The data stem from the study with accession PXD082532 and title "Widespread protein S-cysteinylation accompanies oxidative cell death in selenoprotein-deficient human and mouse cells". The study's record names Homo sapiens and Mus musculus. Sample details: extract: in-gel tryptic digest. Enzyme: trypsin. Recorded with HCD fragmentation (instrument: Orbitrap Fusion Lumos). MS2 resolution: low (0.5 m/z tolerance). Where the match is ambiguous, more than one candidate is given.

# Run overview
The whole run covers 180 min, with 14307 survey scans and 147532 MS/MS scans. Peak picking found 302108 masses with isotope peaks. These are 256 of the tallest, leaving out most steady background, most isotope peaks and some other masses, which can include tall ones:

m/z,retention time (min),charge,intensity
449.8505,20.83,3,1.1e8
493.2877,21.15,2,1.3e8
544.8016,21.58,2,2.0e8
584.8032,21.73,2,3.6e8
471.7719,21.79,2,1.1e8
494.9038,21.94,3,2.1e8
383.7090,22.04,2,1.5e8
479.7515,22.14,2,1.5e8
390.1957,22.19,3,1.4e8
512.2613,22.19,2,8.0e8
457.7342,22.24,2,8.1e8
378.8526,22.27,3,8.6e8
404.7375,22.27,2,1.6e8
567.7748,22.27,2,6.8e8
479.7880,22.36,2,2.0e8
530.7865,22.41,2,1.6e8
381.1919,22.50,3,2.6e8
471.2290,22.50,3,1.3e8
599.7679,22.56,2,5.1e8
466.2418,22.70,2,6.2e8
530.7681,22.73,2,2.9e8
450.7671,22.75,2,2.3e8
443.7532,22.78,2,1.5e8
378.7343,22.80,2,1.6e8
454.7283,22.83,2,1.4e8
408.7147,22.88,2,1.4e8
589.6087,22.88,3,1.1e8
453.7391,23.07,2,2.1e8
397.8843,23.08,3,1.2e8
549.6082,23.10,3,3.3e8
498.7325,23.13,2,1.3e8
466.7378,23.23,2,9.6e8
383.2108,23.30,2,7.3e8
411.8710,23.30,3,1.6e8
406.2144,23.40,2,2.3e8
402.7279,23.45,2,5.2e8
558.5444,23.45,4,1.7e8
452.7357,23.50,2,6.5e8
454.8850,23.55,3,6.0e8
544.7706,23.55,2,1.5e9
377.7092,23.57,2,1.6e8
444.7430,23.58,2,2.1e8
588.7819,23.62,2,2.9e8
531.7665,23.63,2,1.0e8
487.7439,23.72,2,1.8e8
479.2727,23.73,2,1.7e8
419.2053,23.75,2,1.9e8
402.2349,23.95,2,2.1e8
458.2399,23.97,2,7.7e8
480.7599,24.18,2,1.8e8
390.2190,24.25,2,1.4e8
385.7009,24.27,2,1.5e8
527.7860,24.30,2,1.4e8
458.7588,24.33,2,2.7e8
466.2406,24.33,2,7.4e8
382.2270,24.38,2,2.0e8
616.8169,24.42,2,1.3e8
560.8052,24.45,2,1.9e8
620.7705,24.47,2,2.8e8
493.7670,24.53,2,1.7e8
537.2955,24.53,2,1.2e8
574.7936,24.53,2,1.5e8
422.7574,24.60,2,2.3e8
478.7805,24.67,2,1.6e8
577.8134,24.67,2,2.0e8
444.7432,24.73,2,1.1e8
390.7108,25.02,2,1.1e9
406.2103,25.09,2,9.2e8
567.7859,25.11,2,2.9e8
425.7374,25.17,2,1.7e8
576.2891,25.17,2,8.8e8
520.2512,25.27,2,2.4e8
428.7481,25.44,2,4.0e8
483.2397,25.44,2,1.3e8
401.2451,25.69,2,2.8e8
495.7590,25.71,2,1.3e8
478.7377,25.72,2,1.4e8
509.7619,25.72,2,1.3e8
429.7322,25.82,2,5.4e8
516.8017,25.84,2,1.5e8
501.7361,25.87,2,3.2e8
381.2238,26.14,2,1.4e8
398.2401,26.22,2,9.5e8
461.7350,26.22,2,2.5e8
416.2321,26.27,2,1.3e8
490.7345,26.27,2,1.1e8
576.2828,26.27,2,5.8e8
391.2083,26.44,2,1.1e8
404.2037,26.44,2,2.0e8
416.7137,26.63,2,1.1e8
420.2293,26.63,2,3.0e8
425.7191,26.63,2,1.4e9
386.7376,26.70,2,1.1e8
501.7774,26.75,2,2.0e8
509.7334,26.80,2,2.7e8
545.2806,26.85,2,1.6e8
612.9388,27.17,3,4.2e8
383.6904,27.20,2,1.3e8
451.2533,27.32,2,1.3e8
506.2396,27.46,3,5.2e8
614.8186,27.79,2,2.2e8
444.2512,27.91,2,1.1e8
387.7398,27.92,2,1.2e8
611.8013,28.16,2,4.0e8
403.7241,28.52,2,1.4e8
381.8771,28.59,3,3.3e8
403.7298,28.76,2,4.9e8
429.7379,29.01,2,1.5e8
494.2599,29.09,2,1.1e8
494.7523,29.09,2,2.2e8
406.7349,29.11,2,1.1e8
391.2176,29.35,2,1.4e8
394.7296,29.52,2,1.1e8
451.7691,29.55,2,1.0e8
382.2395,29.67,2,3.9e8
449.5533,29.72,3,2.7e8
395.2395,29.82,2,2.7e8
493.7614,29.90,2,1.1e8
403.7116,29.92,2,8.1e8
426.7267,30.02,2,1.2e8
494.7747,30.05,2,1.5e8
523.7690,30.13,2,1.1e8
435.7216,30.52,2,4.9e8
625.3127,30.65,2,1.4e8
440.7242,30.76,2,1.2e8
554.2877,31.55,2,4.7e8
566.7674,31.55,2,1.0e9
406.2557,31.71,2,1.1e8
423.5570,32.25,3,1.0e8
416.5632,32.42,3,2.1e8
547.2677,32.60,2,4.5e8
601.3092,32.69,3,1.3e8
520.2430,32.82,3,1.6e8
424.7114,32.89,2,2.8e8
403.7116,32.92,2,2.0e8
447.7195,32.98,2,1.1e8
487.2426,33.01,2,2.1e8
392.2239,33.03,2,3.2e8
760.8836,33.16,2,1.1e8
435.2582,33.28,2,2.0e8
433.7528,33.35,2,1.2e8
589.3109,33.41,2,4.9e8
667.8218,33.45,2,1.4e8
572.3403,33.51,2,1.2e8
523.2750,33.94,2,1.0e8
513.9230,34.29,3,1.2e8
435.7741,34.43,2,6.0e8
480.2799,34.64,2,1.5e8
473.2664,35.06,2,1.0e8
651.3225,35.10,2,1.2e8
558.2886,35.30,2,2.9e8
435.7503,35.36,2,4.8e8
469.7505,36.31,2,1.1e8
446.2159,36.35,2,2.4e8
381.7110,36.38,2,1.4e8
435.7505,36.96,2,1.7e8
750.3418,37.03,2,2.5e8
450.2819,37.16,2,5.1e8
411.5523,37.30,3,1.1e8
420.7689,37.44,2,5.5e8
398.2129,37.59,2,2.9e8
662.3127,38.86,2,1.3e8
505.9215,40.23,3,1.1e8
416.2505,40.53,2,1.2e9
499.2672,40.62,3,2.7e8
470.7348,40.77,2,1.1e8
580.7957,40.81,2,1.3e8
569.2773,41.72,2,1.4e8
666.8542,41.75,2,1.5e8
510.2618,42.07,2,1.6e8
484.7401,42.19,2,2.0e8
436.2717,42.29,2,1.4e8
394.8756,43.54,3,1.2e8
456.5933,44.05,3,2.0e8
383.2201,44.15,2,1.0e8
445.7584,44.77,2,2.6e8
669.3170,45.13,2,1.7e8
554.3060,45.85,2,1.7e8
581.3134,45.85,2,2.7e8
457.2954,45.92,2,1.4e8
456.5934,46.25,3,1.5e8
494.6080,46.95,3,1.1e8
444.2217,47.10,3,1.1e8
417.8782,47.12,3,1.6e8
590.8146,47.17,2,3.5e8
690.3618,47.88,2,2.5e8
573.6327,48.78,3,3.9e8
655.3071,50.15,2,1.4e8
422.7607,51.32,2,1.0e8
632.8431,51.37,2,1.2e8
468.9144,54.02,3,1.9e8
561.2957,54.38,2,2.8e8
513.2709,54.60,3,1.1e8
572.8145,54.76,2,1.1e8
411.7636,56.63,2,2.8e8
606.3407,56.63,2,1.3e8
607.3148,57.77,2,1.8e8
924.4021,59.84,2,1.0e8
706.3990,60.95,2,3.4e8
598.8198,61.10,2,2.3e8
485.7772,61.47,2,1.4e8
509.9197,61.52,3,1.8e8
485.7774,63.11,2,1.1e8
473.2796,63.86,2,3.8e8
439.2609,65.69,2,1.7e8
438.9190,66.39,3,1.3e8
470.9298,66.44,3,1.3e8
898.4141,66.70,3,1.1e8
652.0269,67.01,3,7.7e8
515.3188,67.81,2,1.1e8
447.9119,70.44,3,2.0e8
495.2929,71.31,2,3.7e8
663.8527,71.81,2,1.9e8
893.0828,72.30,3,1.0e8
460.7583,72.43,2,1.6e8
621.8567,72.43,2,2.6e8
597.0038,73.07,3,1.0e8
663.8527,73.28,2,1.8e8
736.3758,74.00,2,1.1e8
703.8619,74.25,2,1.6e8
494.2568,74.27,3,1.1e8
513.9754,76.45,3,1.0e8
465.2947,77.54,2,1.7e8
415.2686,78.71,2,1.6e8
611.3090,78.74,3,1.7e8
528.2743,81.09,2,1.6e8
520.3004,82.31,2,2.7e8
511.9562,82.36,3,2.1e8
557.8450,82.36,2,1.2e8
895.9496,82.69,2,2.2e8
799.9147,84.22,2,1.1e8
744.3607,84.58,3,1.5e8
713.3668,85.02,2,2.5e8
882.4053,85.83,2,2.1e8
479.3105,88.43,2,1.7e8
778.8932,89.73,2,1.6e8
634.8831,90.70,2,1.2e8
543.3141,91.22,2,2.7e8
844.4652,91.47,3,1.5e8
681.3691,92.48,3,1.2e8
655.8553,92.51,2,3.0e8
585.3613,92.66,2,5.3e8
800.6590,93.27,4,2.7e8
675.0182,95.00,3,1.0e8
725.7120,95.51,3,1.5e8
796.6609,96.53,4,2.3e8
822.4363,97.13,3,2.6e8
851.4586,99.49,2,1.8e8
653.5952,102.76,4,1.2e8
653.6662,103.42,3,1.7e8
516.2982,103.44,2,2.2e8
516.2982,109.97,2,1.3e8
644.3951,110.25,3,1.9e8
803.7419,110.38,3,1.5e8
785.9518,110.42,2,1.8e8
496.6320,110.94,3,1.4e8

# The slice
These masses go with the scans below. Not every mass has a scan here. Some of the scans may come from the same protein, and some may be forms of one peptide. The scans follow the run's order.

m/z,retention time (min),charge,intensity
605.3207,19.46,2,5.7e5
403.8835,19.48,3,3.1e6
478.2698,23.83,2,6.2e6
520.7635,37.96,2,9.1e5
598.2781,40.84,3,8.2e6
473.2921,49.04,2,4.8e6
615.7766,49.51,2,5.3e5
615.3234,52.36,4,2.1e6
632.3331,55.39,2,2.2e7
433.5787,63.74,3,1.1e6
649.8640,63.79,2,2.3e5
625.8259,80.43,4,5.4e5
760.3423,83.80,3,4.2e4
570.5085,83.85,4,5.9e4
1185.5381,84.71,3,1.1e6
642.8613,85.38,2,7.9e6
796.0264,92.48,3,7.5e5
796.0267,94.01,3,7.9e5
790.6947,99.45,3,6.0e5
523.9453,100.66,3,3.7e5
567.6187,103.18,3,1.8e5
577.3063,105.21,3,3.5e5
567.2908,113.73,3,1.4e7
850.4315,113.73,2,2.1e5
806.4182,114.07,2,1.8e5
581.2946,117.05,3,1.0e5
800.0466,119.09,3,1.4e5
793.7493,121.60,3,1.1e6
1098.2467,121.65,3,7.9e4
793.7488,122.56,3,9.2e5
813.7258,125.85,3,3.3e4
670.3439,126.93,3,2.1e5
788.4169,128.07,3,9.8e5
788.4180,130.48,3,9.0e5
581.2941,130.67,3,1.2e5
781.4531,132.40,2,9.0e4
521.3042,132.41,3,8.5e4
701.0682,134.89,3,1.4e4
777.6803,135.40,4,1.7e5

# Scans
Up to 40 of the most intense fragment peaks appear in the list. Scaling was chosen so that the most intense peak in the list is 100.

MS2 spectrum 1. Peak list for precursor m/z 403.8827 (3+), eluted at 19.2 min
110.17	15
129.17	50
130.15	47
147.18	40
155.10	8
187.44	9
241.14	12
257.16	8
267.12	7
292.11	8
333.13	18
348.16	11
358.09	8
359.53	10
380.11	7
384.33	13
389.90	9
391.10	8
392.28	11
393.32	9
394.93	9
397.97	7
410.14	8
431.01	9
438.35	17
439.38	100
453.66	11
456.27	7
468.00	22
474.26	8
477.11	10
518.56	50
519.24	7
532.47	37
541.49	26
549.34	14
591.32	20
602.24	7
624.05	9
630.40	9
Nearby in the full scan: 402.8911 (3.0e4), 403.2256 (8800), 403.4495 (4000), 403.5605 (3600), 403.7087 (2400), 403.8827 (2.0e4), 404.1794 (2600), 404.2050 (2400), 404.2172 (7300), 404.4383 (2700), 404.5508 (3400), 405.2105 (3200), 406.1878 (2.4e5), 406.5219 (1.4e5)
Top hit: RPRPTPGDGEK (confidence 98%)
Peaks accounted for: a(1) or y(1)-H2O (129.17), y(1) (147.18), y(3) (333.13), precursor-H2O(3+) (397.97), b(3) (410.14), b(8)(2+) (439.38), b(9)(2+) (468.00), b(10)(2+) (532.47), y(6) (602.24)

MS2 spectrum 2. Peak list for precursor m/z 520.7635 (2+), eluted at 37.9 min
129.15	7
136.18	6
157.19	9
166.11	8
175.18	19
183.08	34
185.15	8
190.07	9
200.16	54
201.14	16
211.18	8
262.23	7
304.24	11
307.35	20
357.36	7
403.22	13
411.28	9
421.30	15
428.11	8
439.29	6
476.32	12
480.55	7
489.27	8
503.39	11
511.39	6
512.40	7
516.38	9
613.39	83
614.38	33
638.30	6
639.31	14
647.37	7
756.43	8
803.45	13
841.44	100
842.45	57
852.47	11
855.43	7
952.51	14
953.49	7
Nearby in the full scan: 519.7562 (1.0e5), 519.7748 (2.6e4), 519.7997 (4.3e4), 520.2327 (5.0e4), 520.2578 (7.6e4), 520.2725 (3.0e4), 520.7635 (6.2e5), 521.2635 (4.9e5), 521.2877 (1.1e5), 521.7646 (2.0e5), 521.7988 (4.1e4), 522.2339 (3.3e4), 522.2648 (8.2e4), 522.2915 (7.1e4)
Top hit: AQC(nem)PIVER (confidence 99%)
Peaks accounted for: y(1)-H2O (157.19), y(1) (175.18), b(2)-NH3 (183.08), b(2) (200.16), y(2) (304.24), y(5)(2+) (307.35), y(3) (403.22), b(3)-NH3 (411.28), y(6)(2+) (421.30), b(3) (428.11), y(7)-H2O(2+) (476.32), y(4) (516.38), y(5) (613.39), y(5) iso1 (614.38), b(5) (638.30), y(6) (841.44), y(6) iso1 (842.45), y(7)-NH3 (952.51), y(7)-NH3 iso1 (953.49)

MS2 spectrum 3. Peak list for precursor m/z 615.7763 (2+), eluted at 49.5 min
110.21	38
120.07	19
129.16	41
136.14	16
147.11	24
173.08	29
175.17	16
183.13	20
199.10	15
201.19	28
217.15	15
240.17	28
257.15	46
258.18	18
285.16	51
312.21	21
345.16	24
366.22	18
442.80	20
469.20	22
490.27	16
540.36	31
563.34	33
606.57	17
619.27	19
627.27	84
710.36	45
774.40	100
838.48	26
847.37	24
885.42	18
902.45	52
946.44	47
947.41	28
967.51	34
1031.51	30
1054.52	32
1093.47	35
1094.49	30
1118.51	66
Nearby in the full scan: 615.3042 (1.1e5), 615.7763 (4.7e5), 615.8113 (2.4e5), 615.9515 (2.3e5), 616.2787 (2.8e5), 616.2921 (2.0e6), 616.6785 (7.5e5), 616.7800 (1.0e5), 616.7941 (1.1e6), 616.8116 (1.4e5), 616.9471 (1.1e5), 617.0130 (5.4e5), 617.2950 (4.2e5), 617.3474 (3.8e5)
Top hit: HFVLDEC(nem)DK (confidence 99%)
Peaks accounted for: imm F (120.07), y(1)-H2O (129.16), y(1) (147.11), a(2) (257.15), b(2) (285.16), b(3)-H2O (366.22), y(3) (490.27), precursor-H2O(2+) (606.57), y(4) (619.27), y(6) (847.37), y(7) (946.44), y(7) iso1 (947.41), y(8) (1093.47), y(8) iso1 (1094.49)

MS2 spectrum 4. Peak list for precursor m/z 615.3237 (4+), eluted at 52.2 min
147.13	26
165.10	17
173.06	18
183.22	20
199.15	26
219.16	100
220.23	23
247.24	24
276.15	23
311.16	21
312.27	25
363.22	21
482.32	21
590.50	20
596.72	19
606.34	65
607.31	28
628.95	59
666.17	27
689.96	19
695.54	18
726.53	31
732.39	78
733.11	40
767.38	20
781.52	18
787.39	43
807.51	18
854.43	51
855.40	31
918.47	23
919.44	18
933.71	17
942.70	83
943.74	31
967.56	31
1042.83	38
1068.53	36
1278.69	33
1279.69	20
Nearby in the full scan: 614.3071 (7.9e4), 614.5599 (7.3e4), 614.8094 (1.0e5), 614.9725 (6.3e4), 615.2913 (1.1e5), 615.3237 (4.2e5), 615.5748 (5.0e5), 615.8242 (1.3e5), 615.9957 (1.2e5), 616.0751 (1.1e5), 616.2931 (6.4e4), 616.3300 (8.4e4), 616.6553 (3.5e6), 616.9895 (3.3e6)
Top hit: VFQSLPHENKPLTLSNYQTNK (confidence 99%)
Peaks accounted for: y(1) (147.13), a(2) (219.16), b(2) (247.24), y(15)(3+) or b(16)-H2O(3+) (596.72), y(16)(3+) (628.95), y(6) (767.38), y(20)(3+) (787.39), y(7) (854.43), y(7) iso1 (855.40), y(16)-H2O(2+) (933.71), y(16)(2+) (942.70), y(8) (967.56), y(18)(2+) (1042.83), y(9) (1068.53), y(11) (1278.69), y(11) iso1 (1279.69)

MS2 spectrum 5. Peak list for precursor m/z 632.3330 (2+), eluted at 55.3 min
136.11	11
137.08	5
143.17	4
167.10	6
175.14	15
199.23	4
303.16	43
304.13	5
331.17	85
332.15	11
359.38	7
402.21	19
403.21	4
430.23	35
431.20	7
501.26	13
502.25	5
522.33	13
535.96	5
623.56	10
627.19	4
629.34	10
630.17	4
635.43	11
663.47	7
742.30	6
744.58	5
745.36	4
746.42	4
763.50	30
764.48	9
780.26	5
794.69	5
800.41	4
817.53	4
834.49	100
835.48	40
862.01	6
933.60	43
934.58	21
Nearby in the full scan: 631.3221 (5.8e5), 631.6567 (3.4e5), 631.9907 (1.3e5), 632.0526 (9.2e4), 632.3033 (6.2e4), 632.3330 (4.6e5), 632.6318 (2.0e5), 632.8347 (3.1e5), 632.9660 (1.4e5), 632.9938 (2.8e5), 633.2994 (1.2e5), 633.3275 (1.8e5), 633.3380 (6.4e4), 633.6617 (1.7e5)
Top hit: no peptide assigned

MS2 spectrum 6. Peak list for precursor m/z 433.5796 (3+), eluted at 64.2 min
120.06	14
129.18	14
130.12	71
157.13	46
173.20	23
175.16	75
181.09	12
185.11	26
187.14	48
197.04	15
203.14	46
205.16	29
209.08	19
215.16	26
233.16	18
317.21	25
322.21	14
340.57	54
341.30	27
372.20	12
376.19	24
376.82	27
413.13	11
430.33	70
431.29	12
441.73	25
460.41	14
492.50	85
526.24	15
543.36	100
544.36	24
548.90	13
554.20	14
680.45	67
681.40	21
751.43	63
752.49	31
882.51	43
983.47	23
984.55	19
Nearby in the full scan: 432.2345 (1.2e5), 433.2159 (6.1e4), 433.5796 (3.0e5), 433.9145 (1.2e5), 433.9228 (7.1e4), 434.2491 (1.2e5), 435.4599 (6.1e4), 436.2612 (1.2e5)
Top hit: TTITMAHLLAAR (confidence 99%)
Peaks accounted for: y(1)-H2O (157.13), y(1) (175.16), b(2)-H2O (185.11), b(2) (203.14), y(3) (317.21), y(6)(2+) (340.57), y(7)(2+) (376.19), y(4) (430.33), y(4) iso1 (431.29), y(8)(2+) (441.73), y(9)(2+) (492.50), y(5) (543.36), y(5) iso1 (544.36), y(10)(2+) (548.90), y(6) (680.45), y(6) iso1 (681.40), y(7) (751.43), y(7) iso1 (752.49), y(8) (882.51), y(9) (983.47)

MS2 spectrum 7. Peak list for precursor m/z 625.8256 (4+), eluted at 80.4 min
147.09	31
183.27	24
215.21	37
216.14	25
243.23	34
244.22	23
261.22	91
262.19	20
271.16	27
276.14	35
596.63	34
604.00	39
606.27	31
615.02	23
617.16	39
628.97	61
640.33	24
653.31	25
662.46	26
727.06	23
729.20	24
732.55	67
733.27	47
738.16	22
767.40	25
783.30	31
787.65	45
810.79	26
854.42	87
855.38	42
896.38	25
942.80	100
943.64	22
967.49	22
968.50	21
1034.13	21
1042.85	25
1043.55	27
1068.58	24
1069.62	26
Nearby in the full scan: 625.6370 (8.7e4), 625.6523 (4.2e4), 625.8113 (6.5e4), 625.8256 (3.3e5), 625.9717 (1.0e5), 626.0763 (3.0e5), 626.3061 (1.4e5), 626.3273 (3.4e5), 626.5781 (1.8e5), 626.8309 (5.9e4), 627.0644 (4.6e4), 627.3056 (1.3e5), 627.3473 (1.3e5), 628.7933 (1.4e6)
Against scan 4, the neutral mass is about 42.01 Da heavier. Recurring here: scan 4's y(1), y(6), y(7), y(8), y(9), y(16)(2+), y(16)(3+) and y(18)(2+).
Top hit: (ac)-VFQSLPHENKPLTLSNYQTNK (confidence 75%)
Peaks accounted for: y(1) (147.09), y(2)-H2O (243.23), y(2) (261.22), b(2)-H2O (271.16), y(15)(3+) (596.63), y(16)(3+) (628.97), y(11)(2+) (640.33), y(5) (653.31), y(19)(3+) (738.16), y(6) (767.40), y(7) (854.42), y(7) iso1 (855.38), y(16)(2+) (942.80), y(8) (967.49), y(18)(2+) (1042.85), y(9) (1068.58)

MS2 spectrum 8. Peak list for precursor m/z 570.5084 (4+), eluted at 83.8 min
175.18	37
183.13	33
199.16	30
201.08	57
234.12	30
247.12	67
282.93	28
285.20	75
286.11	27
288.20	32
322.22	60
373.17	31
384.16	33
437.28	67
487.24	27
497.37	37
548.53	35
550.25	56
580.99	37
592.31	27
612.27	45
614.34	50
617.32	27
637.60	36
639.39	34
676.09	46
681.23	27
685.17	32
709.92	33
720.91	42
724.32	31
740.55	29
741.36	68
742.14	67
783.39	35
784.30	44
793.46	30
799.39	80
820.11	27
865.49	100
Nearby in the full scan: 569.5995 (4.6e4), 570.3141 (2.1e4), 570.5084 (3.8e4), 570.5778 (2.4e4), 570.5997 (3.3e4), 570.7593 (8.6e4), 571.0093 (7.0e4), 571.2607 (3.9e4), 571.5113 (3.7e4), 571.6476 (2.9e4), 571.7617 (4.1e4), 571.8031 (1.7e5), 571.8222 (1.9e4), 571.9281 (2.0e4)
Top hit: HFVLDEC(nem)DKM(ox)LEQLDM(ox)R (confidence 99%)
Peaks accounted for: y(1) (175.18), b(2) (285.20), y(2) (322.22), y(3) (437.28), b(4) (497.37), y(4) (550.25), b(5) (612.27), b(6) (741.36), b(13)(2+) (865.49)

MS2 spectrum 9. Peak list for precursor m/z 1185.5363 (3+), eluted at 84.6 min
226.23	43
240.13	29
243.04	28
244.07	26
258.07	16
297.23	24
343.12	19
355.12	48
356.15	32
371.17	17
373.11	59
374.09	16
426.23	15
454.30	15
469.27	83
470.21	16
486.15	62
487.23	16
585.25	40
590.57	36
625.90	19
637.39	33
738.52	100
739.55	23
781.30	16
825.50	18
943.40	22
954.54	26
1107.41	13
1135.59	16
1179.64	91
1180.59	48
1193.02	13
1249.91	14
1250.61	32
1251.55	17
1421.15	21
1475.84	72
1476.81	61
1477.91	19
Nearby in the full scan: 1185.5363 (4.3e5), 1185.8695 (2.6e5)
Top hit: none found

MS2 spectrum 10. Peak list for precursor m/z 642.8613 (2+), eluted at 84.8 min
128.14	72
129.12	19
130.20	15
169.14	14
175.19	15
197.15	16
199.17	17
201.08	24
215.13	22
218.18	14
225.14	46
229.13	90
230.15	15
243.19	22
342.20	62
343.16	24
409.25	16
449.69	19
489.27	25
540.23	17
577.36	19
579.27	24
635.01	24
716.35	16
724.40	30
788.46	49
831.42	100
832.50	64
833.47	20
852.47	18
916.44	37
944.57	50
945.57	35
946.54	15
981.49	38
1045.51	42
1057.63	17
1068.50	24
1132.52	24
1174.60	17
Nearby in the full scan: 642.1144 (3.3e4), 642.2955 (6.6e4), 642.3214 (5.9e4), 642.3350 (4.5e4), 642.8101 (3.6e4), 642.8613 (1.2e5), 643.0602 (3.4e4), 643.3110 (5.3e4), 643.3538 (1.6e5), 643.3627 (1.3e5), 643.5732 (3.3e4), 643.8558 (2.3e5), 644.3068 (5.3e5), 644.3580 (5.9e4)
Top hit: no reliable match

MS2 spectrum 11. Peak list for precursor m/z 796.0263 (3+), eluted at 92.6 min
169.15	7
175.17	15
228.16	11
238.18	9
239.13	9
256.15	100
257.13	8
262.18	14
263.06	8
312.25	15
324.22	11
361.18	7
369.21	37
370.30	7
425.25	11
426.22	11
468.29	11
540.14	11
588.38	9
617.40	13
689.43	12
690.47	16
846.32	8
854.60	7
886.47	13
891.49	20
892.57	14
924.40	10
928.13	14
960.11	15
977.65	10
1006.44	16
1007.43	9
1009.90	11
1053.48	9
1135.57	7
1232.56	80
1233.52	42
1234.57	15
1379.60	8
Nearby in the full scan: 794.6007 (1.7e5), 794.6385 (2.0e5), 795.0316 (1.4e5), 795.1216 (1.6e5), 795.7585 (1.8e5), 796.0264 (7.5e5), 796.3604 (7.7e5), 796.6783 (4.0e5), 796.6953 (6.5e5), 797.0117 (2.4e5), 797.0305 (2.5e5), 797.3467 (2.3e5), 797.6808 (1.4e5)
Top hit: (ac)-VNIVFNYDM(ox)PEDSDTYLHR (confidence 85%)
Peaks accounted for: y(1) (175.17), a(2) (228.16), b(2)-H2O (238.18), b(2) (256.15), y(2) (312.25), b(3) (369.21), b(3) iso1 (370.30), y(3) (425.25), b(4) (468.29), y(4) (588.38), y(5) (689.43), y(11)(2+) (690.47), y(14)(2+) (886.47), y(7) (891.49), y(15)(2+) (960.11), y(8) (1006.44), y(16)(2+) (1009.90), y(9) (1135.57), y(10) (1232.56), y(10) iso1 (1233.52), y(11) (1379.60)

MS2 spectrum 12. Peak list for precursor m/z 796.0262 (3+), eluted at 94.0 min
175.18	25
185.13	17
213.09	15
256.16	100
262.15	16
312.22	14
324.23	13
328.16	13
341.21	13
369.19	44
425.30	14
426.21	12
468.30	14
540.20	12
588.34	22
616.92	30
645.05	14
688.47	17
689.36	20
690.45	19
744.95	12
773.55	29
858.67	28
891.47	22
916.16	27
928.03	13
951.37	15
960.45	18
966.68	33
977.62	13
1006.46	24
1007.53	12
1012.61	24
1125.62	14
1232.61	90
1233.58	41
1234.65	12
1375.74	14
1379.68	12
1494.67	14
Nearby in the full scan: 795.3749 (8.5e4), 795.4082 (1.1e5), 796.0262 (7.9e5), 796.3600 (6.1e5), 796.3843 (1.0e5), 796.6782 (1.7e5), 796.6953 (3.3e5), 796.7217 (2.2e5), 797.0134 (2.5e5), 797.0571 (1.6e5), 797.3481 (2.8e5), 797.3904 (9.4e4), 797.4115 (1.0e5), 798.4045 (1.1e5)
The same precursor as scan 11. The peaks in common include that scan's y(2), y(3), y(4), y(5), y(7), y(8), y(10) and y(11).
Top hit: (ac)-VNIVFNYDM(ox)PEDSDTYLHR (confidence 90%)
Peaks accounted for: y(1) (175.18), b(3)(2+) (185.13), y(3)(2+) (213.09), b(2) (256.16), y(2) (312.22), a(3) (341.21), b(3) (369.19), y(3) (425.30), b(4) (468.30), y(4) (588.34), y(10)(2+) (616.92), y(5) (689.36), y(7) (891.47), y(8) (1006.46), y(10) (1232.61), y(10) iso1 (1233.58), y(11) (1379.68), y(12) (1494.67)

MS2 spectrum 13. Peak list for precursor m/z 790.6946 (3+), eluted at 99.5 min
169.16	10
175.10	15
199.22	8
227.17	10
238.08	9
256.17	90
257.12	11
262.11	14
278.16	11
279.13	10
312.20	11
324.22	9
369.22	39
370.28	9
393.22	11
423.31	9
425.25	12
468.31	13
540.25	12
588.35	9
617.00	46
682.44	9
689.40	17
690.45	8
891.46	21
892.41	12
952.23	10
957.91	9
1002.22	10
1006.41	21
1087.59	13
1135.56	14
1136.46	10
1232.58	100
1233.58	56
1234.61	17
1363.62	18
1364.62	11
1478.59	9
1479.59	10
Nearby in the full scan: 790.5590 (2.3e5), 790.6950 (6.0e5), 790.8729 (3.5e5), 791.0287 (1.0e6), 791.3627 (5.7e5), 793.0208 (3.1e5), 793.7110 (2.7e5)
Compared with scan 12, this peptide measures about 15.99 Da lighter. Recurring here: scan 12's y(2), y(3), y(4), y(5), y(7), y(8), y(10) and y(10)(2+). Shifted by that mass: that scan's y(11) to 1363.62, y(12) to 1478.59.
Top hit: (ac)-VNIVFNYDMPEDSDTYLHR (confidence 90%)
Peaks accounted for: y(1) (175.10), b(2)-H2O (238.08), b(2) (256.17), y(2) (312.20), b(3) (369.22), b(3) iso1 (370.28), y(3) (425.25), b(4) (468.31), y(4) (588.35), y(10)(2+) (617.00), y(11)(2+) (682.44), y(5) (689.40), y(5) iso1 (690.45), y(7) (891.46), y(15)(2+) (952.23), y(8) (1006.41), y(9) (1135.56), y(9) iso1 (1136.46), y(10) (1232.58), y(10) iso1 (1233.58), y(11) (1363.62), y(12) (1478.59), b(12) (1479.59)

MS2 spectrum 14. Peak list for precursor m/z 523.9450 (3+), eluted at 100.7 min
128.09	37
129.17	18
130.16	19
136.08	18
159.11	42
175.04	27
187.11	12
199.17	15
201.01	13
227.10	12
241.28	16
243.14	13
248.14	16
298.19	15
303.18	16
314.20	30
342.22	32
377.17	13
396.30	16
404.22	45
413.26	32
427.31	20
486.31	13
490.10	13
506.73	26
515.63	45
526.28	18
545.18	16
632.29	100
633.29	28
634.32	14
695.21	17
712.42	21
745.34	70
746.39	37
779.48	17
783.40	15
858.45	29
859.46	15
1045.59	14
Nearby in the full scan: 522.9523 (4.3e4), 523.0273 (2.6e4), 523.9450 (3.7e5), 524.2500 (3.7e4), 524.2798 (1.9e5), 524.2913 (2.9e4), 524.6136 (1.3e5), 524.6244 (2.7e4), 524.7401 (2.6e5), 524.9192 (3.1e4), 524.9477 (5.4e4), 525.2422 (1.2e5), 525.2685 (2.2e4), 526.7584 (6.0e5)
Top hit: VNQAIWLLC(nem)TGAR (confidence 99%)
Peaks accounted for: imm W (159.11), y(1) (175.04), y(3) (303.18), a(3) (314.20), b(3) (342.22), y(4) (404.22), b(4) or b(7)(2+) (413.26), b(5) (526.28), y(5) (632.29), y(5) iso1 (633.29), b(6) (712.42), y(6) (745.34), y(6) iso1 (746.39), y(7) (858.45), y(7) iso1 (859.46)

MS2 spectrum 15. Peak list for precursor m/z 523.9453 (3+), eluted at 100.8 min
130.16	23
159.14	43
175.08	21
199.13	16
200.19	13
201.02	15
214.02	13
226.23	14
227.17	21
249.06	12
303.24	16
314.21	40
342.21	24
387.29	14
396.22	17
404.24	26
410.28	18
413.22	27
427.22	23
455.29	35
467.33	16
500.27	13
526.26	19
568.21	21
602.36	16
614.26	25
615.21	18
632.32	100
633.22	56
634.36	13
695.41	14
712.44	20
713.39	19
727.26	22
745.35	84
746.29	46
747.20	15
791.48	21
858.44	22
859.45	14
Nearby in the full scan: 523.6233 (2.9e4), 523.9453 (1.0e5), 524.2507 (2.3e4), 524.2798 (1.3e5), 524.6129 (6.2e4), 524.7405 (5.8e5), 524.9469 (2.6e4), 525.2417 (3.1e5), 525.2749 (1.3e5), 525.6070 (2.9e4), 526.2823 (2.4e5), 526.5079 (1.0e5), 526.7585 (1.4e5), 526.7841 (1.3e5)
The same precursor as scan 14 and at about the same time. Recurring here: that scan's b(5), b(6), y(1), y(3), y(4), y(5), y(6) and y(7).
Top hit: VNQAIWLLC(nem)TGAR (confidence 99%)
Peaks accounted for: imm W (159.14), y(1) (175.08), b(2) (214.02), y(3) (303.24), a(3) (314.21), b(3) (342.21), b(4)-NH3 (396.22), y(4) (404.24), b(4) (413.22), b(5) (526.26), y(5)-H2O (614.26), y(5) (632.32), b(6) (712.44), y(6) (745.35), y(6) iso1 (746.29), y(7) (858.44), y(7) iso1 (859.45)

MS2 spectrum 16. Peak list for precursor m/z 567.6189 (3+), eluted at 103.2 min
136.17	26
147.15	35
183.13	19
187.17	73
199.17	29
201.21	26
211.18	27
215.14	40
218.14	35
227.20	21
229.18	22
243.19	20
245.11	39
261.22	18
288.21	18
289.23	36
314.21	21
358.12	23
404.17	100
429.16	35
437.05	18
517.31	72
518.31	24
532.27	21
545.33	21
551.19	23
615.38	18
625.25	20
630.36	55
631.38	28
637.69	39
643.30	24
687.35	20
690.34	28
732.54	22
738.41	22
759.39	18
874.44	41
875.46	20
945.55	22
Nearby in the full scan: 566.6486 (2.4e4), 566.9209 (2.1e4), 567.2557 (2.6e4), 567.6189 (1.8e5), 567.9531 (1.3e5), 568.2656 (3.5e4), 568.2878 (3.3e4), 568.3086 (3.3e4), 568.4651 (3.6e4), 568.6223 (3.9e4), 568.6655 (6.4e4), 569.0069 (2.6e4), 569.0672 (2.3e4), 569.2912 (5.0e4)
Top hit: TIAEC(nem)LADELIN(deam)AAK (confidence 99%)
Peaks accounted for: y(1) (147.15), a(2) (187.17), y(2)-NH3 (201.21), b(2) (215.14), y(2) (218.14), y(3) (289.23), y(4) (404.17), y(5) (517.31), y(5) iso1 (518.31), b(5)-H2O (625.25), y(6) (630.36), y(6) iso1 (631.38), b(5) (643.30), b(6)-H2O (738.41), y(7) (759.39), y(8) (874.44), y(8) iso1 (875.46), y(9) (945.55)

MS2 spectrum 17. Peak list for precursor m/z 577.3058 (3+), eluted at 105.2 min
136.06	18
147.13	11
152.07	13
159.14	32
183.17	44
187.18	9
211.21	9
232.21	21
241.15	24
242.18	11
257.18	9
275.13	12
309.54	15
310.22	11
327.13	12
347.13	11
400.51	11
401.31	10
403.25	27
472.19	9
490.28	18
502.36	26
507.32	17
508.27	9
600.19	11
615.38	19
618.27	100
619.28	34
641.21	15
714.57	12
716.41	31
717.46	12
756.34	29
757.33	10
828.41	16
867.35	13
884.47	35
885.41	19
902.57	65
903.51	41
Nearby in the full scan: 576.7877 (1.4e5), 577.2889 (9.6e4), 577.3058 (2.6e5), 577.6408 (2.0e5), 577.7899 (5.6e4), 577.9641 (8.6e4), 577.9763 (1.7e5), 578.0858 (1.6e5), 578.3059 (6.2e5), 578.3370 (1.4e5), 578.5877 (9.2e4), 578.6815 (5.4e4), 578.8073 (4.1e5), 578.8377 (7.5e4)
Top hit: (ac)-HFYQPIWTLVGAGAK (confidence 85%)
Peaks accounted for: imm Y (136.06), y(1) (147.13), a(1) (152.07), imm W (159.14), y(3)-H2O (257.18), y(3) (275.13), b(2) (327.13), y(5) (403.25), b(3)-H2O (472.19), b(3) (490.28), y(6) (502.36), b(4)-H2O (600.19), y(7) (615.38), b(4) (618.27), b(4) iso1 (619.28), y(8) (716.41), y(8) iso1 (717.46), b(6) (828.41), y(9) (902.57), y(9) iso1 (903.51)

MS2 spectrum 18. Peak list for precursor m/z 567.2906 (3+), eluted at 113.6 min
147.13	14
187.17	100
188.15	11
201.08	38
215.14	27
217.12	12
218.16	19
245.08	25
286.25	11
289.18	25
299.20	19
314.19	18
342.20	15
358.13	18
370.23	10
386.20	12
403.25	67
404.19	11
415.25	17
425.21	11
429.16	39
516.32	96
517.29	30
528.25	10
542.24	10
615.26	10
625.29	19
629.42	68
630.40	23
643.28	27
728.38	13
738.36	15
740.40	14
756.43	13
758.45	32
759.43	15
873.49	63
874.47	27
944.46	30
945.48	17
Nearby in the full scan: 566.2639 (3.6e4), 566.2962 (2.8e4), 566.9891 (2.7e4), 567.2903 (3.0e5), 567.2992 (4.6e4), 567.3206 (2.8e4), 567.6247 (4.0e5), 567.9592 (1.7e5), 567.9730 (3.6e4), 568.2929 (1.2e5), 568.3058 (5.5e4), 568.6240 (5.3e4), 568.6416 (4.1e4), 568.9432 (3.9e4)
Relative to scan 16, this peptide measures about 0.98 Da lighter. Shared peaks include that scan's b(2), b(5), y(1), y(2) and y(3).
Top hit: TIAEC(nem)LADELINAAK (confidence 99%)
Peaks accounted for: y(1) (147.13), a(2) (187.17), b(2) (215.14), y(2) (218.16), b(3) (286.25), y(3) (289.18), y(4)-NH3 (386.20), y(4) (403.25), y(4) iso1 (404.19), b(4) (415.25), y(5) (516.32), y(5) iso1 (517.29), a(5) (615.26), b(5)-H2O (625.29), y(6) (629.42), y(6) iso1 (630.40), b(5) (643.28), a(6) (728.38), b(6)-H2O (738.36), y(7)-H2O (740.40), b(6) (756.43), y(7) (758.45), y(7) iso1 (759.43), y(8) (873.49), y(8) iso1 (874.47), y(9) (944.46), y(9) iso1 (945.48)

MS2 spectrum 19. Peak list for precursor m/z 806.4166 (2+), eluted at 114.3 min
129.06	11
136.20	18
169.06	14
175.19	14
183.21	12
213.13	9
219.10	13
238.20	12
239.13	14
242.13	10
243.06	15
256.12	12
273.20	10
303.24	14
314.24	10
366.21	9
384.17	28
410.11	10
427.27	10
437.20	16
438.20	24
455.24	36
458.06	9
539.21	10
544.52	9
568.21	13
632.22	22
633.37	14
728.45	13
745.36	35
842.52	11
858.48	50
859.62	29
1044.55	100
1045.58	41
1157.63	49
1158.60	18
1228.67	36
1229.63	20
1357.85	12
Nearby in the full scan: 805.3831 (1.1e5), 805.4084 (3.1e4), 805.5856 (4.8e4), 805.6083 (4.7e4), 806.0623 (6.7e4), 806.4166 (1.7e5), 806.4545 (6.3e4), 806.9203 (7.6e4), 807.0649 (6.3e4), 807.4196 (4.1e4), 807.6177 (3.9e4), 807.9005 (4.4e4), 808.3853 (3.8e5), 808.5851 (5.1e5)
Compared with scan 15, this peptide measures about 42.00 Da heavier. The peaks in common include scan 15's y(1), y(3), y(5), y(6) and y(7). Moved by the same mass: that scan's b(2) to 256.12, b(3) to 384.17, b(4) to 455.24, b(5) to 568.21.
Top hit: (ac)-VNQAIWLLC(nem)TGAR (confidence 60%)
Peaks accounted for: y(1) (175.19), b(2)-H2O (238.20), b(2)-NH3 (239.13), b(2) (256.12), y(3) (303.24), b(3)-H2O (366.21), b(3) (384.17), a(4) (427.27), b(4)-H2O (437.20), b(4)-NH3 (438.20), b(4) (455.24), b(5) (568.21), y(5) (632.22), y(6)-NH3 (728.45), y(6) (745.36), y(7) (858.48), y(7) iso1 (859.62), y(8) (1044.55), y(8) iso1 (1045.58), y(9) (1157.63), y(9) iso1 (1158.60), y(10) (1228.67), y(10) iso1 (1229.63)

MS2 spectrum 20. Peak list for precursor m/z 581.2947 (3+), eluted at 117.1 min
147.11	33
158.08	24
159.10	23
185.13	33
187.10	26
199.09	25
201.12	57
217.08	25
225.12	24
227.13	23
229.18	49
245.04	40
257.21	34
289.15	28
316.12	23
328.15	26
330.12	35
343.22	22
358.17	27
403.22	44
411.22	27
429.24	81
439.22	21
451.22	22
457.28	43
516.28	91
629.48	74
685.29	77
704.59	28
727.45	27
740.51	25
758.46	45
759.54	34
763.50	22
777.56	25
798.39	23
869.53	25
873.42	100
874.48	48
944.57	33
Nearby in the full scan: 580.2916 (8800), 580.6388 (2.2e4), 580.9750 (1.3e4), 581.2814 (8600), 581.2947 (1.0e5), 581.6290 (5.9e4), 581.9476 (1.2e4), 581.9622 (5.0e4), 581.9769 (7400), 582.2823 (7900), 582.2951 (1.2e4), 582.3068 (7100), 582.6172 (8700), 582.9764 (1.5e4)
Against scan 18, this peptide measures about 42.01 Da heavier. Recurring here: scan 18's y(1), y(3), y(4), y(5), y(6), y(7), y(8) and y(9). Moved by the same mass: scan 18's b(2) to 257.21, b(3) to 328.15, b(4) to 457.28, b(5) to 685.29, b(6) to 798.39.
Top hit: (ac)-TIAEC(nem)LADELINAAK (confidence 85%)
Peaks accounted for: y(1) (147.11), a(2) (229.18), b(2) (257.21), y(3) (289.15), b(3) (328.15), b(5)(2+) (343.22), y(4) (403.22), b(4)-H2O (439.22), b(4) (457.28), y(5) (516.28), y(6) (629.48), b(5) (685.29), b(12)(2+) (727.45), y(7) (758.46), b(6) (798.39), b(7) (869.53), y(8) (873.42), y(8) iso1 (874.48), y(9) (944.57)

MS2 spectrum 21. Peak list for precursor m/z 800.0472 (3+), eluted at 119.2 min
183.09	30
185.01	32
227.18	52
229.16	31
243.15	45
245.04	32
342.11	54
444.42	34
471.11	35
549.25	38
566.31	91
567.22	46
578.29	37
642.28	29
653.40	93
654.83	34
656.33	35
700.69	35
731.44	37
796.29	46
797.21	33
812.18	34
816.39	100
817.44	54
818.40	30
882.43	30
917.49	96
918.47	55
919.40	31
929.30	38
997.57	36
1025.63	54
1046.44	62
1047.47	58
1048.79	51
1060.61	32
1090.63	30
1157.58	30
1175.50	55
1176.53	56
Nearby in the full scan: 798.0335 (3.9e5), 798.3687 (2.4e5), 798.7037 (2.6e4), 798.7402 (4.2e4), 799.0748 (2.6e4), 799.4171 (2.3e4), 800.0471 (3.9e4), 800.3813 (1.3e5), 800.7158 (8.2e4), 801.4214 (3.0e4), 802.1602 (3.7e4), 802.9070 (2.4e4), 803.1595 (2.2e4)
Top hit: LC(nem)EPEVLNSLEETYSPFFR (confidence 99%)
Peaks accounted for: b(2) (342.11), b(3) (471.11), y(4) (566.31), y(4) iso1 (567.22), y(5) (653.40), b(6) (796.29), y(6) (816.39), y(6) iso1 (817.44), y(7) (917.49), y(7) iso1 (918.47), y(8) (1046.44), y(9)-H2O (1157.58), y(9) (1175.50)

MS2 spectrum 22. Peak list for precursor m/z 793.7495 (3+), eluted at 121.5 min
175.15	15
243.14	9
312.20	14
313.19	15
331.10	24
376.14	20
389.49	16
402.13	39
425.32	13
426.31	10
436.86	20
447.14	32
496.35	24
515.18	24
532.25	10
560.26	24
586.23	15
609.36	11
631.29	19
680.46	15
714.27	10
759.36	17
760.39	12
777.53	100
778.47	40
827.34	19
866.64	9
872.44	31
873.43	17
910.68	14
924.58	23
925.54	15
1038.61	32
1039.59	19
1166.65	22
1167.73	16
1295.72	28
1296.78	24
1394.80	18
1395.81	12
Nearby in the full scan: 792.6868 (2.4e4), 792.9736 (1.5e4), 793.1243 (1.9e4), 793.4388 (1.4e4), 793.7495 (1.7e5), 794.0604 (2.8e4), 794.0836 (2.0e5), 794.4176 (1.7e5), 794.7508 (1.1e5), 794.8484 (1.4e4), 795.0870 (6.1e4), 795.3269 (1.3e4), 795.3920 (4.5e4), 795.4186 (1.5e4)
Top hit: C(nem)M(ox)ALAQLLVEQNFPAIAIHR (confidence 99%)
Peaks accounted for: y(1) (175.15), y(2) (312.20), b(2) (376.14), y(7)(2+) or y(10)(3+) (389.49), y(3) (425.32), b(7)(2+) (436.86), b(3) (447.14), y(4) (496.35), a(4) (532.25), b(4) (560.26), y(5) (609.36), b(5) (631.29), y(6) (680.46), b(6) (759.36), y(7) (777.53), y(7) iso1 (778.47), b(7) (872.44), b(7) iso1 (873.43), y(16)(2+) (910.68), y(8) (924.58), y(8) iso1 (925.54), y(9) (1038.61), y(9) iso1 (1039.59), y(10) (1166.65), y(10) iso1 (1167.73), y(11) (1295.72), y(11) iso1 (1296.78), y(12) (1394.80), y(12) iso1 (1395.81)

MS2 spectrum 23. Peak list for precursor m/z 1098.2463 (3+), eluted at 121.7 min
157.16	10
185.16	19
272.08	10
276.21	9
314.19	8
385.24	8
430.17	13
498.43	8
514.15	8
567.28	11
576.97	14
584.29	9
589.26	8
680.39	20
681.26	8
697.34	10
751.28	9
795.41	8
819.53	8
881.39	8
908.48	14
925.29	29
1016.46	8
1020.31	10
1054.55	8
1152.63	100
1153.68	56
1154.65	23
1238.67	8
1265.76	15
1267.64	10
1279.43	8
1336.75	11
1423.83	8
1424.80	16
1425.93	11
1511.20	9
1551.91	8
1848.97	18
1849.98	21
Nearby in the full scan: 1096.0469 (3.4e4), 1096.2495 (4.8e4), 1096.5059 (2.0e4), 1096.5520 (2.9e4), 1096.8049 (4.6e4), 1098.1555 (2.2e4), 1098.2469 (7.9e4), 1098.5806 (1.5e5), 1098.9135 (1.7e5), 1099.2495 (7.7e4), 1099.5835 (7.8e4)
Top hit: AIEQFQTEN(deam)GVLLPSLQSALPFLDLHGTPR (confidence 90%); AIEQFQ(deam)TENGVLLPSLQSALPFLDLHGTPR (confidence 5%)
These differ only in where the modification sits.
Peaks accounted for, taking the likeliest candidate: a(2) or y(1)-H2O (157.16), b(2) (185.16), y(2) (272.08), b(3) (314.19), y(4) (430.17), y(5) (567.28), y(10)(2+) (576.97), b(5) (589.26), y(6) (680.39), y(6) iso1 (681.26), y(7) (795.41), y(8) (908.48), y(17)(2+) (925.29), y(10) (1152.63), y(10) iso1 (1153.68), y(11) (1265.76), y(12) (1336.75), y(13) (1423.83), b(28)(2+) (1511.20), y(14) (1551.91), y(17) (1848.97), y(17) iso1 (1849.98)

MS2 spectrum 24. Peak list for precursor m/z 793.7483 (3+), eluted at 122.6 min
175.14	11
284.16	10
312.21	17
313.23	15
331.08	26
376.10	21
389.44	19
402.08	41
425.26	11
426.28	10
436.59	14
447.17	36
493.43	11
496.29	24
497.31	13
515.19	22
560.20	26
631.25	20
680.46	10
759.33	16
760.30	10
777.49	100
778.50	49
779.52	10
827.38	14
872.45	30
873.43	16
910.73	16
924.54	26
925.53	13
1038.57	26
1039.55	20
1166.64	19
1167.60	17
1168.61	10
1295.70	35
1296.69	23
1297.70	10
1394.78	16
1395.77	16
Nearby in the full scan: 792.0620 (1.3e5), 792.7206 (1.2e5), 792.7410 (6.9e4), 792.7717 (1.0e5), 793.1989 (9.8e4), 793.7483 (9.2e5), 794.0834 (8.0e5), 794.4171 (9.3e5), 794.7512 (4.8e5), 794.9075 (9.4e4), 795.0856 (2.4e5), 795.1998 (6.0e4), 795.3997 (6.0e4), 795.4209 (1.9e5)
The same precursor as scan 22. The peaks in common include scan 22's y(6), y(7), y(8), y(9), y(10), y(11), y(12) and y(16)(2+).
Top hit: C(nem)M(ox)ALAQLLVEQNFPAIAIHR (confidence 99%)
Peaks accounted for: y(1) (175.14), y(2) (312.21), b(2) (376.10), y(7)(2+) (389.44), y(3) (425.26), b(3) (447.17), b(8)(2+) (493.43), y(4) (496.29), b(4) (560.20), b(5) (631.25), y(6) (680.46), b(6) (759.33), b(6) iso1 (760.30), y(7) (777.49), y(7) iso1 (778.50), b(7) (872.45), b(7) iso1 (873.43), y(16)(2+) (910.73), y(8) (924.54), y(8) iso1 (925.53), y(9) (1038.57), y(9) iso1 (1039.55), y(10) (1166.64), y(11) (1295.70), y(11) iso1 (1296.69), y(12) (1394.78), y(12) iso1 (1395.77)

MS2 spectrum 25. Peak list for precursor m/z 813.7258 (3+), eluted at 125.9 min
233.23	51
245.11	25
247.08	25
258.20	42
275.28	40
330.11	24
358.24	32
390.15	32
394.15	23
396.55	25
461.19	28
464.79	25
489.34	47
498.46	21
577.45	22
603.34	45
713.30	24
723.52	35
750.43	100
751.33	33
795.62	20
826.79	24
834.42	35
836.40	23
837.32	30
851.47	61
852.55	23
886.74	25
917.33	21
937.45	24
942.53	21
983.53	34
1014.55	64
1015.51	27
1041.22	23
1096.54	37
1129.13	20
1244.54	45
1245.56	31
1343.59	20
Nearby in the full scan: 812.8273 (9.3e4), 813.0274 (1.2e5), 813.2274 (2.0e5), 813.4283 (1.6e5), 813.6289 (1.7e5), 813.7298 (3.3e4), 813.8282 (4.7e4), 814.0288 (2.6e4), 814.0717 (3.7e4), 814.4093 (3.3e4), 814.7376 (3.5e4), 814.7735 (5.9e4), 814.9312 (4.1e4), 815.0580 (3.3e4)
Top hit: FLPMLM(ox)SFLVDDYTFNVDQK (confidence 60%); FLPM(ox)LMSFLVDDYTFNVDQK (confidence 40%)
These differ only in where the modification sits.
Peaks accounted for, taking the likeliest candidate: a(2) (233.23), y(4)(2+) or b(4)(2+) (245.11), y(2)-NH3 (258.20), y(2) (275.28), b(3) (358.24), y(3) (390.15), y(4) or b(4) (489.34), y(5) (603.34), b(12)(2+) (713.30), y(6) (750.43), y(6) iso1 (751.33), y(7)-NH3 (834.42), b(7) (836.40), y(7) (851.47), y(7) iso1 (852.55), b(8) (983.53), y(8) (1014.55), y(8) iso1 (1015.51), b(9) (1096.54), y(10) (1244.54), y(10) iso1 (1245.56), y(11) (1343.59)

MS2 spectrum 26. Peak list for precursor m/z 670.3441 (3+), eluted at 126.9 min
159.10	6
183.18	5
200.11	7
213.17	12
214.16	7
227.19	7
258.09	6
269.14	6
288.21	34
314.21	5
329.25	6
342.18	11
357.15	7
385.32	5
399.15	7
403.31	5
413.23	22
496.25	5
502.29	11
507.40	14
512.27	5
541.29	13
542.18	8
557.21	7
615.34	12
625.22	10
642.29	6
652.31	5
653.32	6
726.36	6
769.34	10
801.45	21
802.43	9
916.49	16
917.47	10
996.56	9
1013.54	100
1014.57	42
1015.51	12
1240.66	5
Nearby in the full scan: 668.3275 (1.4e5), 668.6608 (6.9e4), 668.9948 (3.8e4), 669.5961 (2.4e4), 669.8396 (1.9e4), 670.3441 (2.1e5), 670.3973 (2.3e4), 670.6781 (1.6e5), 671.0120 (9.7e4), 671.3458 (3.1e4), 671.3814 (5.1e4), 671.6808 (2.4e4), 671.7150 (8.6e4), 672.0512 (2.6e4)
Top hit: C(nem)LAQEVNIPDWIVDLR (confidence 99%)
Peaks accounted for: imm W (159.10), y(2) (288.21), a(2) (314.21), b(2) (342.18), y(3) (403.31), b(3) (413.23), y(4) (502.29), y(8)(2+) (507.40), b(4) (541.29), y(5) (615.34), a(5) (642.29), b(5)-H2O (652.31), b(5)-NH3 (653.32), b(6) (769.34), y(6) (801.45), y(6) iso1 (802.43), y(7) (916.49), y(7) iso1 (917.47), b(8) or y(8)-NH3 (996.56), y(8) (1013.54), y(8) iso1 (1014.57), y(10) (1240.66)

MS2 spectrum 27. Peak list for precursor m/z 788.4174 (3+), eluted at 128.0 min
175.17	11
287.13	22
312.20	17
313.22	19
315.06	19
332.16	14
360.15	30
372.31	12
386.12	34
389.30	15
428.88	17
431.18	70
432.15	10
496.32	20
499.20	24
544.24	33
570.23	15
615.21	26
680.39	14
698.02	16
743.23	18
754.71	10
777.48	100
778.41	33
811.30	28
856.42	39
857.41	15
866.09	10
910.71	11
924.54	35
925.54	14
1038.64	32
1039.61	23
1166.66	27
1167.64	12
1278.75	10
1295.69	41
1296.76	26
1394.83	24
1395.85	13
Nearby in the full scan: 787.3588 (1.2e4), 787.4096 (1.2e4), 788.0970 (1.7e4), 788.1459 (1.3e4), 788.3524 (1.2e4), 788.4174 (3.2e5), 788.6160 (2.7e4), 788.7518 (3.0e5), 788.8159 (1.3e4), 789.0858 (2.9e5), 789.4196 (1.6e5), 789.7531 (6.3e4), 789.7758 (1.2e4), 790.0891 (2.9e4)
Against scan 24, this peptide measures about 15.99 Da lighter. Shared peaks include that scan's y(7), y(7)(2+), y(8), y(9), y(10), y(11), y(12) and y(16)(2+). Shifted by that mass: that scan's b(2) to 360.15, b(3) to 431.18, b(4) to 544.24, b(5) to 615.21, b(6) to 743.23.
Top hit: C(nem)MALAQLLVEQNFPAIAIHR (confidence 99%)
Peaks accounted for: y(1) (175.17), y(2) (312.20), a(2) (332.16), b(2) (360.15), b(6)(2+) (372.31), y(7)(2+) (389.30), b(7)(2+) (428.88), b(3) (431.18), b(3) iso1 (432.15), y(4) (496.32), b(4) (544.24), b(5) (615.21), y(6) (680.39), y(12)(2+) (698.02), b(6) (743.23), y(13)(2+) (754.71), y(7) (777.48), y(7) iso1 (778.41), y(14)(2+) (811.30), b(7) (856.42), b(7) iso1 (857.41), y(15)-H2O(2+) (866.09), y(16)(2+) (910.71), y(8) (924.54), y(8) iso1 (925.54), y(9) (1038.64), y(9) iso1 (1039.61), y(10) (1166.66), y(10) iso1 (1167.64), y(11) (1295.69), y(11) iso1 (1296.76), y(12) (1394.83), y(12) iso1 (1395.85)

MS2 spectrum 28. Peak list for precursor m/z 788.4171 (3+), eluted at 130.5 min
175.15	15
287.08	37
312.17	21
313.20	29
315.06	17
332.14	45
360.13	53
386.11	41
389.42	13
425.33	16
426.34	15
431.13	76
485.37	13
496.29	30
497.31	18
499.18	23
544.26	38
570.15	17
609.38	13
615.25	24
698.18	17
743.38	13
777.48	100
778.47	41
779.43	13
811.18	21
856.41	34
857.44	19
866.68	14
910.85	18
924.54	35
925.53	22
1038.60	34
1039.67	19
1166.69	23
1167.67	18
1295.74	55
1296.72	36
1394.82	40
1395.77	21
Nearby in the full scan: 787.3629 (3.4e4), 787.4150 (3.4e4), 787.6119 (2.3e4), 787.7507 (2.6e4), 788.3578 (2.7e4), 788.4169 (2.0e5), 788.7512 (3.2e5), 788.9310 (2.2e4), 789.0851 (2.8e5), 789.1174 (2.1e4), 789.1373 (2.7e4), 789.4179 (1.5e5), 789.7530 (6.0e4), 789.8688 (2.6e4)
The same precursor as scan 27, but 2 min later. The peaks in common include scan 27's y(8), y(9), y(10), y(11), y(12), y(12)(2+), y(14)(2+) and y(16)(2+).
Top hit: C(nem)MALAQLLVEQNFPAIAIHR (confidence 99%)
Peaks accounted for: y(1) (175.15), y(2) (312.17), a(2) (332.14), b(2) (360.13), y(7)(2+) (389.42), y(3) (425.33), b(3) (431.13), b(8)(2+) (485.37), y(4) (496.29), b(4) (544.26), y(5) (609.38), b(5) (615.25), y(12)(2+) (698.18), b(6) (743.38), y(7) (777.48), y(7) iso1 (778.47), y(14)(2+) (811.18), b(7) (856.41), b(7) iso1 (857.44), y(16)(2+) (910.85), y(8) (924.54), y(8) iso1 (925.53), y(9) (1038.60), y(9) iso1 (1039.67), y(10) (1166.69), y(10) iso1 (1167.67), y(11) (1295.74), y(11) iso1 (1296.72), y(12) (1394.82), y(12) iso1 (1395.77)

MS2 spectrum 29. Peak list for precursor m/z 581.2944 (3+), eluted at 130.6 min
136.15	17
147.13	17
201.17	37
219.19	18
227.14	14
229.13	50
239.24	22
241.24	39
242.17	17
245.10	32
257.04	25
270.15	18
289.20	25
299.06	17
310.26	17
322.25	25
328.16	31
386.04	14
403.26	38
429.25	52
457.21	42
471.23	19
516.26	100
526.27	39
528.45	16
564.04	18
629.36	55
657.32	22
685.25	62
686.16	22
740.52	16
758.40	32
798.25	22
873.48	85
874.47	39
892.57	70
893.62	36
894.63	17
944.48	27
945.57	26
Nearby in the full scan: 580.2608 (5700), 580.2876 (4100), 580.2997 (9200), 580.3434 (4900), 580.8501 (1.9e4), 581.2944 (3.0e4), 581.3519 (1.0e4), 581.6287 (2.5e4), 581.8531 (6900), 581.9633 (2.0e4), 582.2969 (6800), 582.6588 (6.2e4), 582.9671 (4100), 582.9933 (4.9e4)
Same precursor as scan 20, but 14 min later. Shared peaks include scan 20's y(1), y(3), y(4), y(5), y(6), y(7), y(8) and y(9).
Top hit: (ac)-TIAEC(nem)LADELINAAK (confidence 90%)
Peaks accounted for: y(1) (147.13), a(2) (229.13), b(2) (257.04), y(3) (289.20), b(3) (328.16), y(4) (403.26), b(4) (457.21), y(5) (516.26), y(6) (629.36), b(5) (685.25), b(5) iso1 (686.16), y(7) (758.40), b(6) or b(14)(2+) (798.25), y(8) (873.48), y(8) iso1 (874.47), y(9) (944.48)

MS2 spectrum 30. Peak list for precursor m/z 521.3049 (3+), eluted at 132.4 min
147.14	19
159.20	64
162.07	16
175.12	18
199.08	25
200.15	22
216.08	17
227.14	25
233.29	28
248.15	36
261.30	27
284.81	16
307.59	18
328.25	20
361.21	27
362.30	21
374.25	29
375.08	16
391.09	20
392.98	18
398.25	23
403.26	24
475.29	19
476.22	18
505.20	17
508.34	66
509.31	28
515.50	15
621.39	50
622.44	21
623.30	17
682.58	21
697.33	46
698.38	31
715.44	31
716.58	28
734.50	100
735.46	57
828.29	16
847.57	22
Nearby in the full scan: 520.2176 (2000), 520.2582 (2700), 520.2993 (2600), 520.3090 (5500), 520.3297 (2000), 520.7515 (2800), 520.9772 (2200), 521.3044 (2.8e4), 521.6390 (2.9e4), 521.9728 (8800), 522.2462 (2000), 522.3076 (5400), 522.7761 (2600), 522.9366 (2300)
Top hit: EAWTNLLLLFLTK (confidence 99%)
Peaks accounted for: y(1) (147.14), imm W (159.20), y(2) (248.15), y(3) (361.21), y(4) (508.34), y(4) iso1 (509.31), precursor-H2O(3+) (515.50), y(5) (621.39), y(5) iso1 (622.44), b(6)-H2O (697.33), b(6) (715.44), y(6) (734.50), y(6) iso1 (735.46), b(7) (828.29), y(7) (847.57)

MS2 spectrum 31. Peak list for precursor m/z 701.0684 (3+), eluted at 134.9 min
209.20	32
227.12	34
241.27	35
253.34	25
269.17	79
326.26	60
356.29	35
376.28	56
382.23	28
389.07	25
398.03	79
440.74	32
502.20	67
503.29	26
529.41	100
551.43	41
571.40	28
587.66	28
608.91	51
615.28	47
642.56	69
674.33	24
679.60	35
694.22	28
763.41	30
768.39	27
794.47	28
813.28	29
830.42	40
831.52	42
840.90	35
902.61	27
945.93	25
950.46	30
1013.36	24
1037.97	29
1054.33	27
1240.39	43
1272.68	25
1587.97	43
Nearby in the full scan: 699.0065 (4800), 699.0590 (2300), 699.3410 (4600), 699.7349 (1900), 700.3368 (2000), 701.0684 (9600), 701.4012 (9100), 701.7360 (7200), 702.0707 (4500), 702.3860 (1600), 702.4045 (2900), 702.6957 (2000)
Top hit: (ac)-LLLFLSTELQASQILQNK (confidence 90%)
Peaks accounted for: a(2) (241.27), b(2) (269.17), b(3) (382.23), y(3) (389.07), y(4) (502.20), y(4) iso1 (503.29), b(4) (529.41), y(5) (615.28), b(12)(2+) (679.60), y(7) or b(7) (830.42)

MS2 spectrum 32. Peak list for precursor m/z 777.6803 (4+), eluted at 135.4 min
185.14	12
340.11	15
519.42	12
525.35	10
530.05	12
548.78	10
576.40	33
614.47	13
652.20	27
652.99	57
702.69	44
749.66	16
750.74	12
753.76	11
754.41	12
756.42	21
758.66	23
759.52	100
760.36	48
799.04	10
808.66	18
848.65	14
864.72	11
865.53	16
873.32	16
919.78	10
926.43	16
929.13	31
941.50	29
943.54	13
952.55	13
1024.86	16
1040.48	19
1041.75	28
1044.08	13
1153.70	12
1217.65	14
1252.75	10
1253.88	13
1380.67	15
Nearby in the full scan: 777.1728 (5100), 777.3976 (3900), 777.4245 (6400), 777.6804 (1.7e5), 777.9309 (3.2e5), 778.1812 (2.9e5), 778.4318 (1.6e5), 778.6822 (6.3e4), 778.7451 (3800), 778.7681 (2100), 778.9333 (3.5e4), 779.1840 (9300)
Top hit: no reliable match

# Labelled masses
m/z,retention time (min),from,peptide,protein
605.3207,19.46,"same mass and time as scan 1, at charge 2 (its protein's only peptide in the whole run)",RPRPTPGDGEK,PHF23 (rests on one peptide)
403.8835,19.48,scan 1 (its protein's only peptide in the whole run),RPRPTPGDGEK,PHF23 (rests on one peptide)
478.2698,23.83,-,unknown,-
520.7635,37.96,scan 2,AQC(nem)PIVER,RPS5
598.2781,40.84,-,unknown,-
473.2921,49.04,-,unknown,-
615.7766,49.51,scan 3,HFVLDEC(nem)DK,DDX39A
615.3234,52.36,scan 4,VFQSLPHENKPLTLSNYQTNK,CSTB
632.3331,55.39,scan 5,unknown,-
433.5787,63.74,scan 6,TTITMAHLLAAR,FAM98B
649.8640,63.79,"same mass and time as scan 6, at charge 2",TTITMAHLLAAR,FAM98B
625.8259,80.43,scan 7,(ac)-VFQSLPHENKPLTLSNYQTNK (uncertain),"CSTB, if the peptide is right"
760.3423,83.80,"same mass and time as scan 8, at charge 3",HFVLDEC(nem)DKM(ox)LEQLDM(ox)R,DDX39A
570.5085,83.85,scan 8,HFVLDEC(nem)DKM(ox)LEQLDM(ox)R,DDX39A
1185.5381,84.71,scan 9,unknown,-
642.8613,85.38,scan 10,unknown,-
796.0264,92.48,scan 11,(ac)-VNIVFNYDM(ox)PEDSDTYLHR,DDX39A
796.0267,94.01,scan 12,(ac)-VNIVFNYDM(ox)PEDSDTYLHR,DDX39A
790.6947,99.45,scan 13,(ac)-VNIVFNYDMPEDSDTYLHR,DDX39A
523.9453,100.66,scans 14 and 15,VNQAIWLLC(nem)TGAR,RPS5
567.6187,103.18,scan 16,TIAEC(nem)LADELIN(deam)AAK,RPS5
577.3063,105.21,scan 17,(ac)-HFYQPIWTLVGAGAK,SQOR
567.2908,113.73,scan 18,TIAEC(nem)LADELINAAK,RPS5
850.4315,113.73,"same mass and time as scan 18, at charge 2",TIAEC(nem)LADELINAAK,RPS5
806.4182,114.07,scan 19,(ac)-VNQAIWLLC(nem)TGAR (uncertain),"RPS5, if the peptide is right"
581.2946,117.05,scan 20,(ac)-TIAEC(nem)LADELINAAK,RPS5
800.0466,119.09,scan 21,LC(nem)EPEVLNSLEETYSPFFR,ZC3H14
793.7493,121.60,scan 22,C(nem)M(ox)ALAQLLVEQNFPAIAIHR,DDX39A
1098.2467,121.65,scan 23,AIEQFQTEN(deam)GVLLPSLQSALPFLDLHGTPR (site uncertain),NELFB
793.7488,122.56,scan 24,C(nem)M(ox)ALAQLLVEQNFPAIAIHR,DDX39A
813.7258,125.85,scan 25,FLPMLM(ox)SFLVDDYTFNVDQK (site uncertain),NELFB
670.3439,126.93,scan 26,C(nem)LAQEVNIPDWIVDLR,LAS1L
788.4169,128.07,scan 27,C(nem)MALAQLLVEQNFPAIAIHR,DDX39A
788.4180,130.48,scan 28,C(nem)MALAQLLVEQNFPAIAIHR,DDX39A
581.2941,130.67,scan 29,(ac)-TIAEC(nem)LADELINAAK,RPS5
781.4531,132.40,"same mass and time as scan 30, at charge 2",EAWTNLLLLFLTK,ARFGEF1
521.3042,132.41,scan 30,EAWTNLLLLFLTK,ARFGEF1
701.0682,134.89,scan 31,(ac)-LLLFLSTELQASQILQNK,FAM98B
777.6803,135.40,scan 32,unknown,-

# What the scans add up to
- Scans 2, 14, 15, 16, 18, 20 and 29: 3 peptides of Small ribosomal subunit protein uS7 (RPS5, P46782, Homo sapiens). These scans cover residues 64-71, 147-159 and 168-182 of its 204 residues. Scan 19 may belong here too.
- Scans 3, 8, 11, 12, 13, 22, 24, 27 and 28: 4 peptides of ATP-dependent RNA helicase DDX39A (DDX39A, O00148, Homo sapiens). These scans cover residues 191-207, 299-318 and 355-373 of its 427 residues.
- Scans 6 and 31: 2 peptides of Protein FAM98B (FAM98B, Q52LJ0, Homo sapiens). These scans cover residues 116-133 and 264-275 of its 433 residues.
- Scans 23 and 25: 2 peptides of Negative elongation factor B (NELFB, Q8WX92, Homo sapiens). These scans cover residues 29-58 and 373-392 of its 580 residues.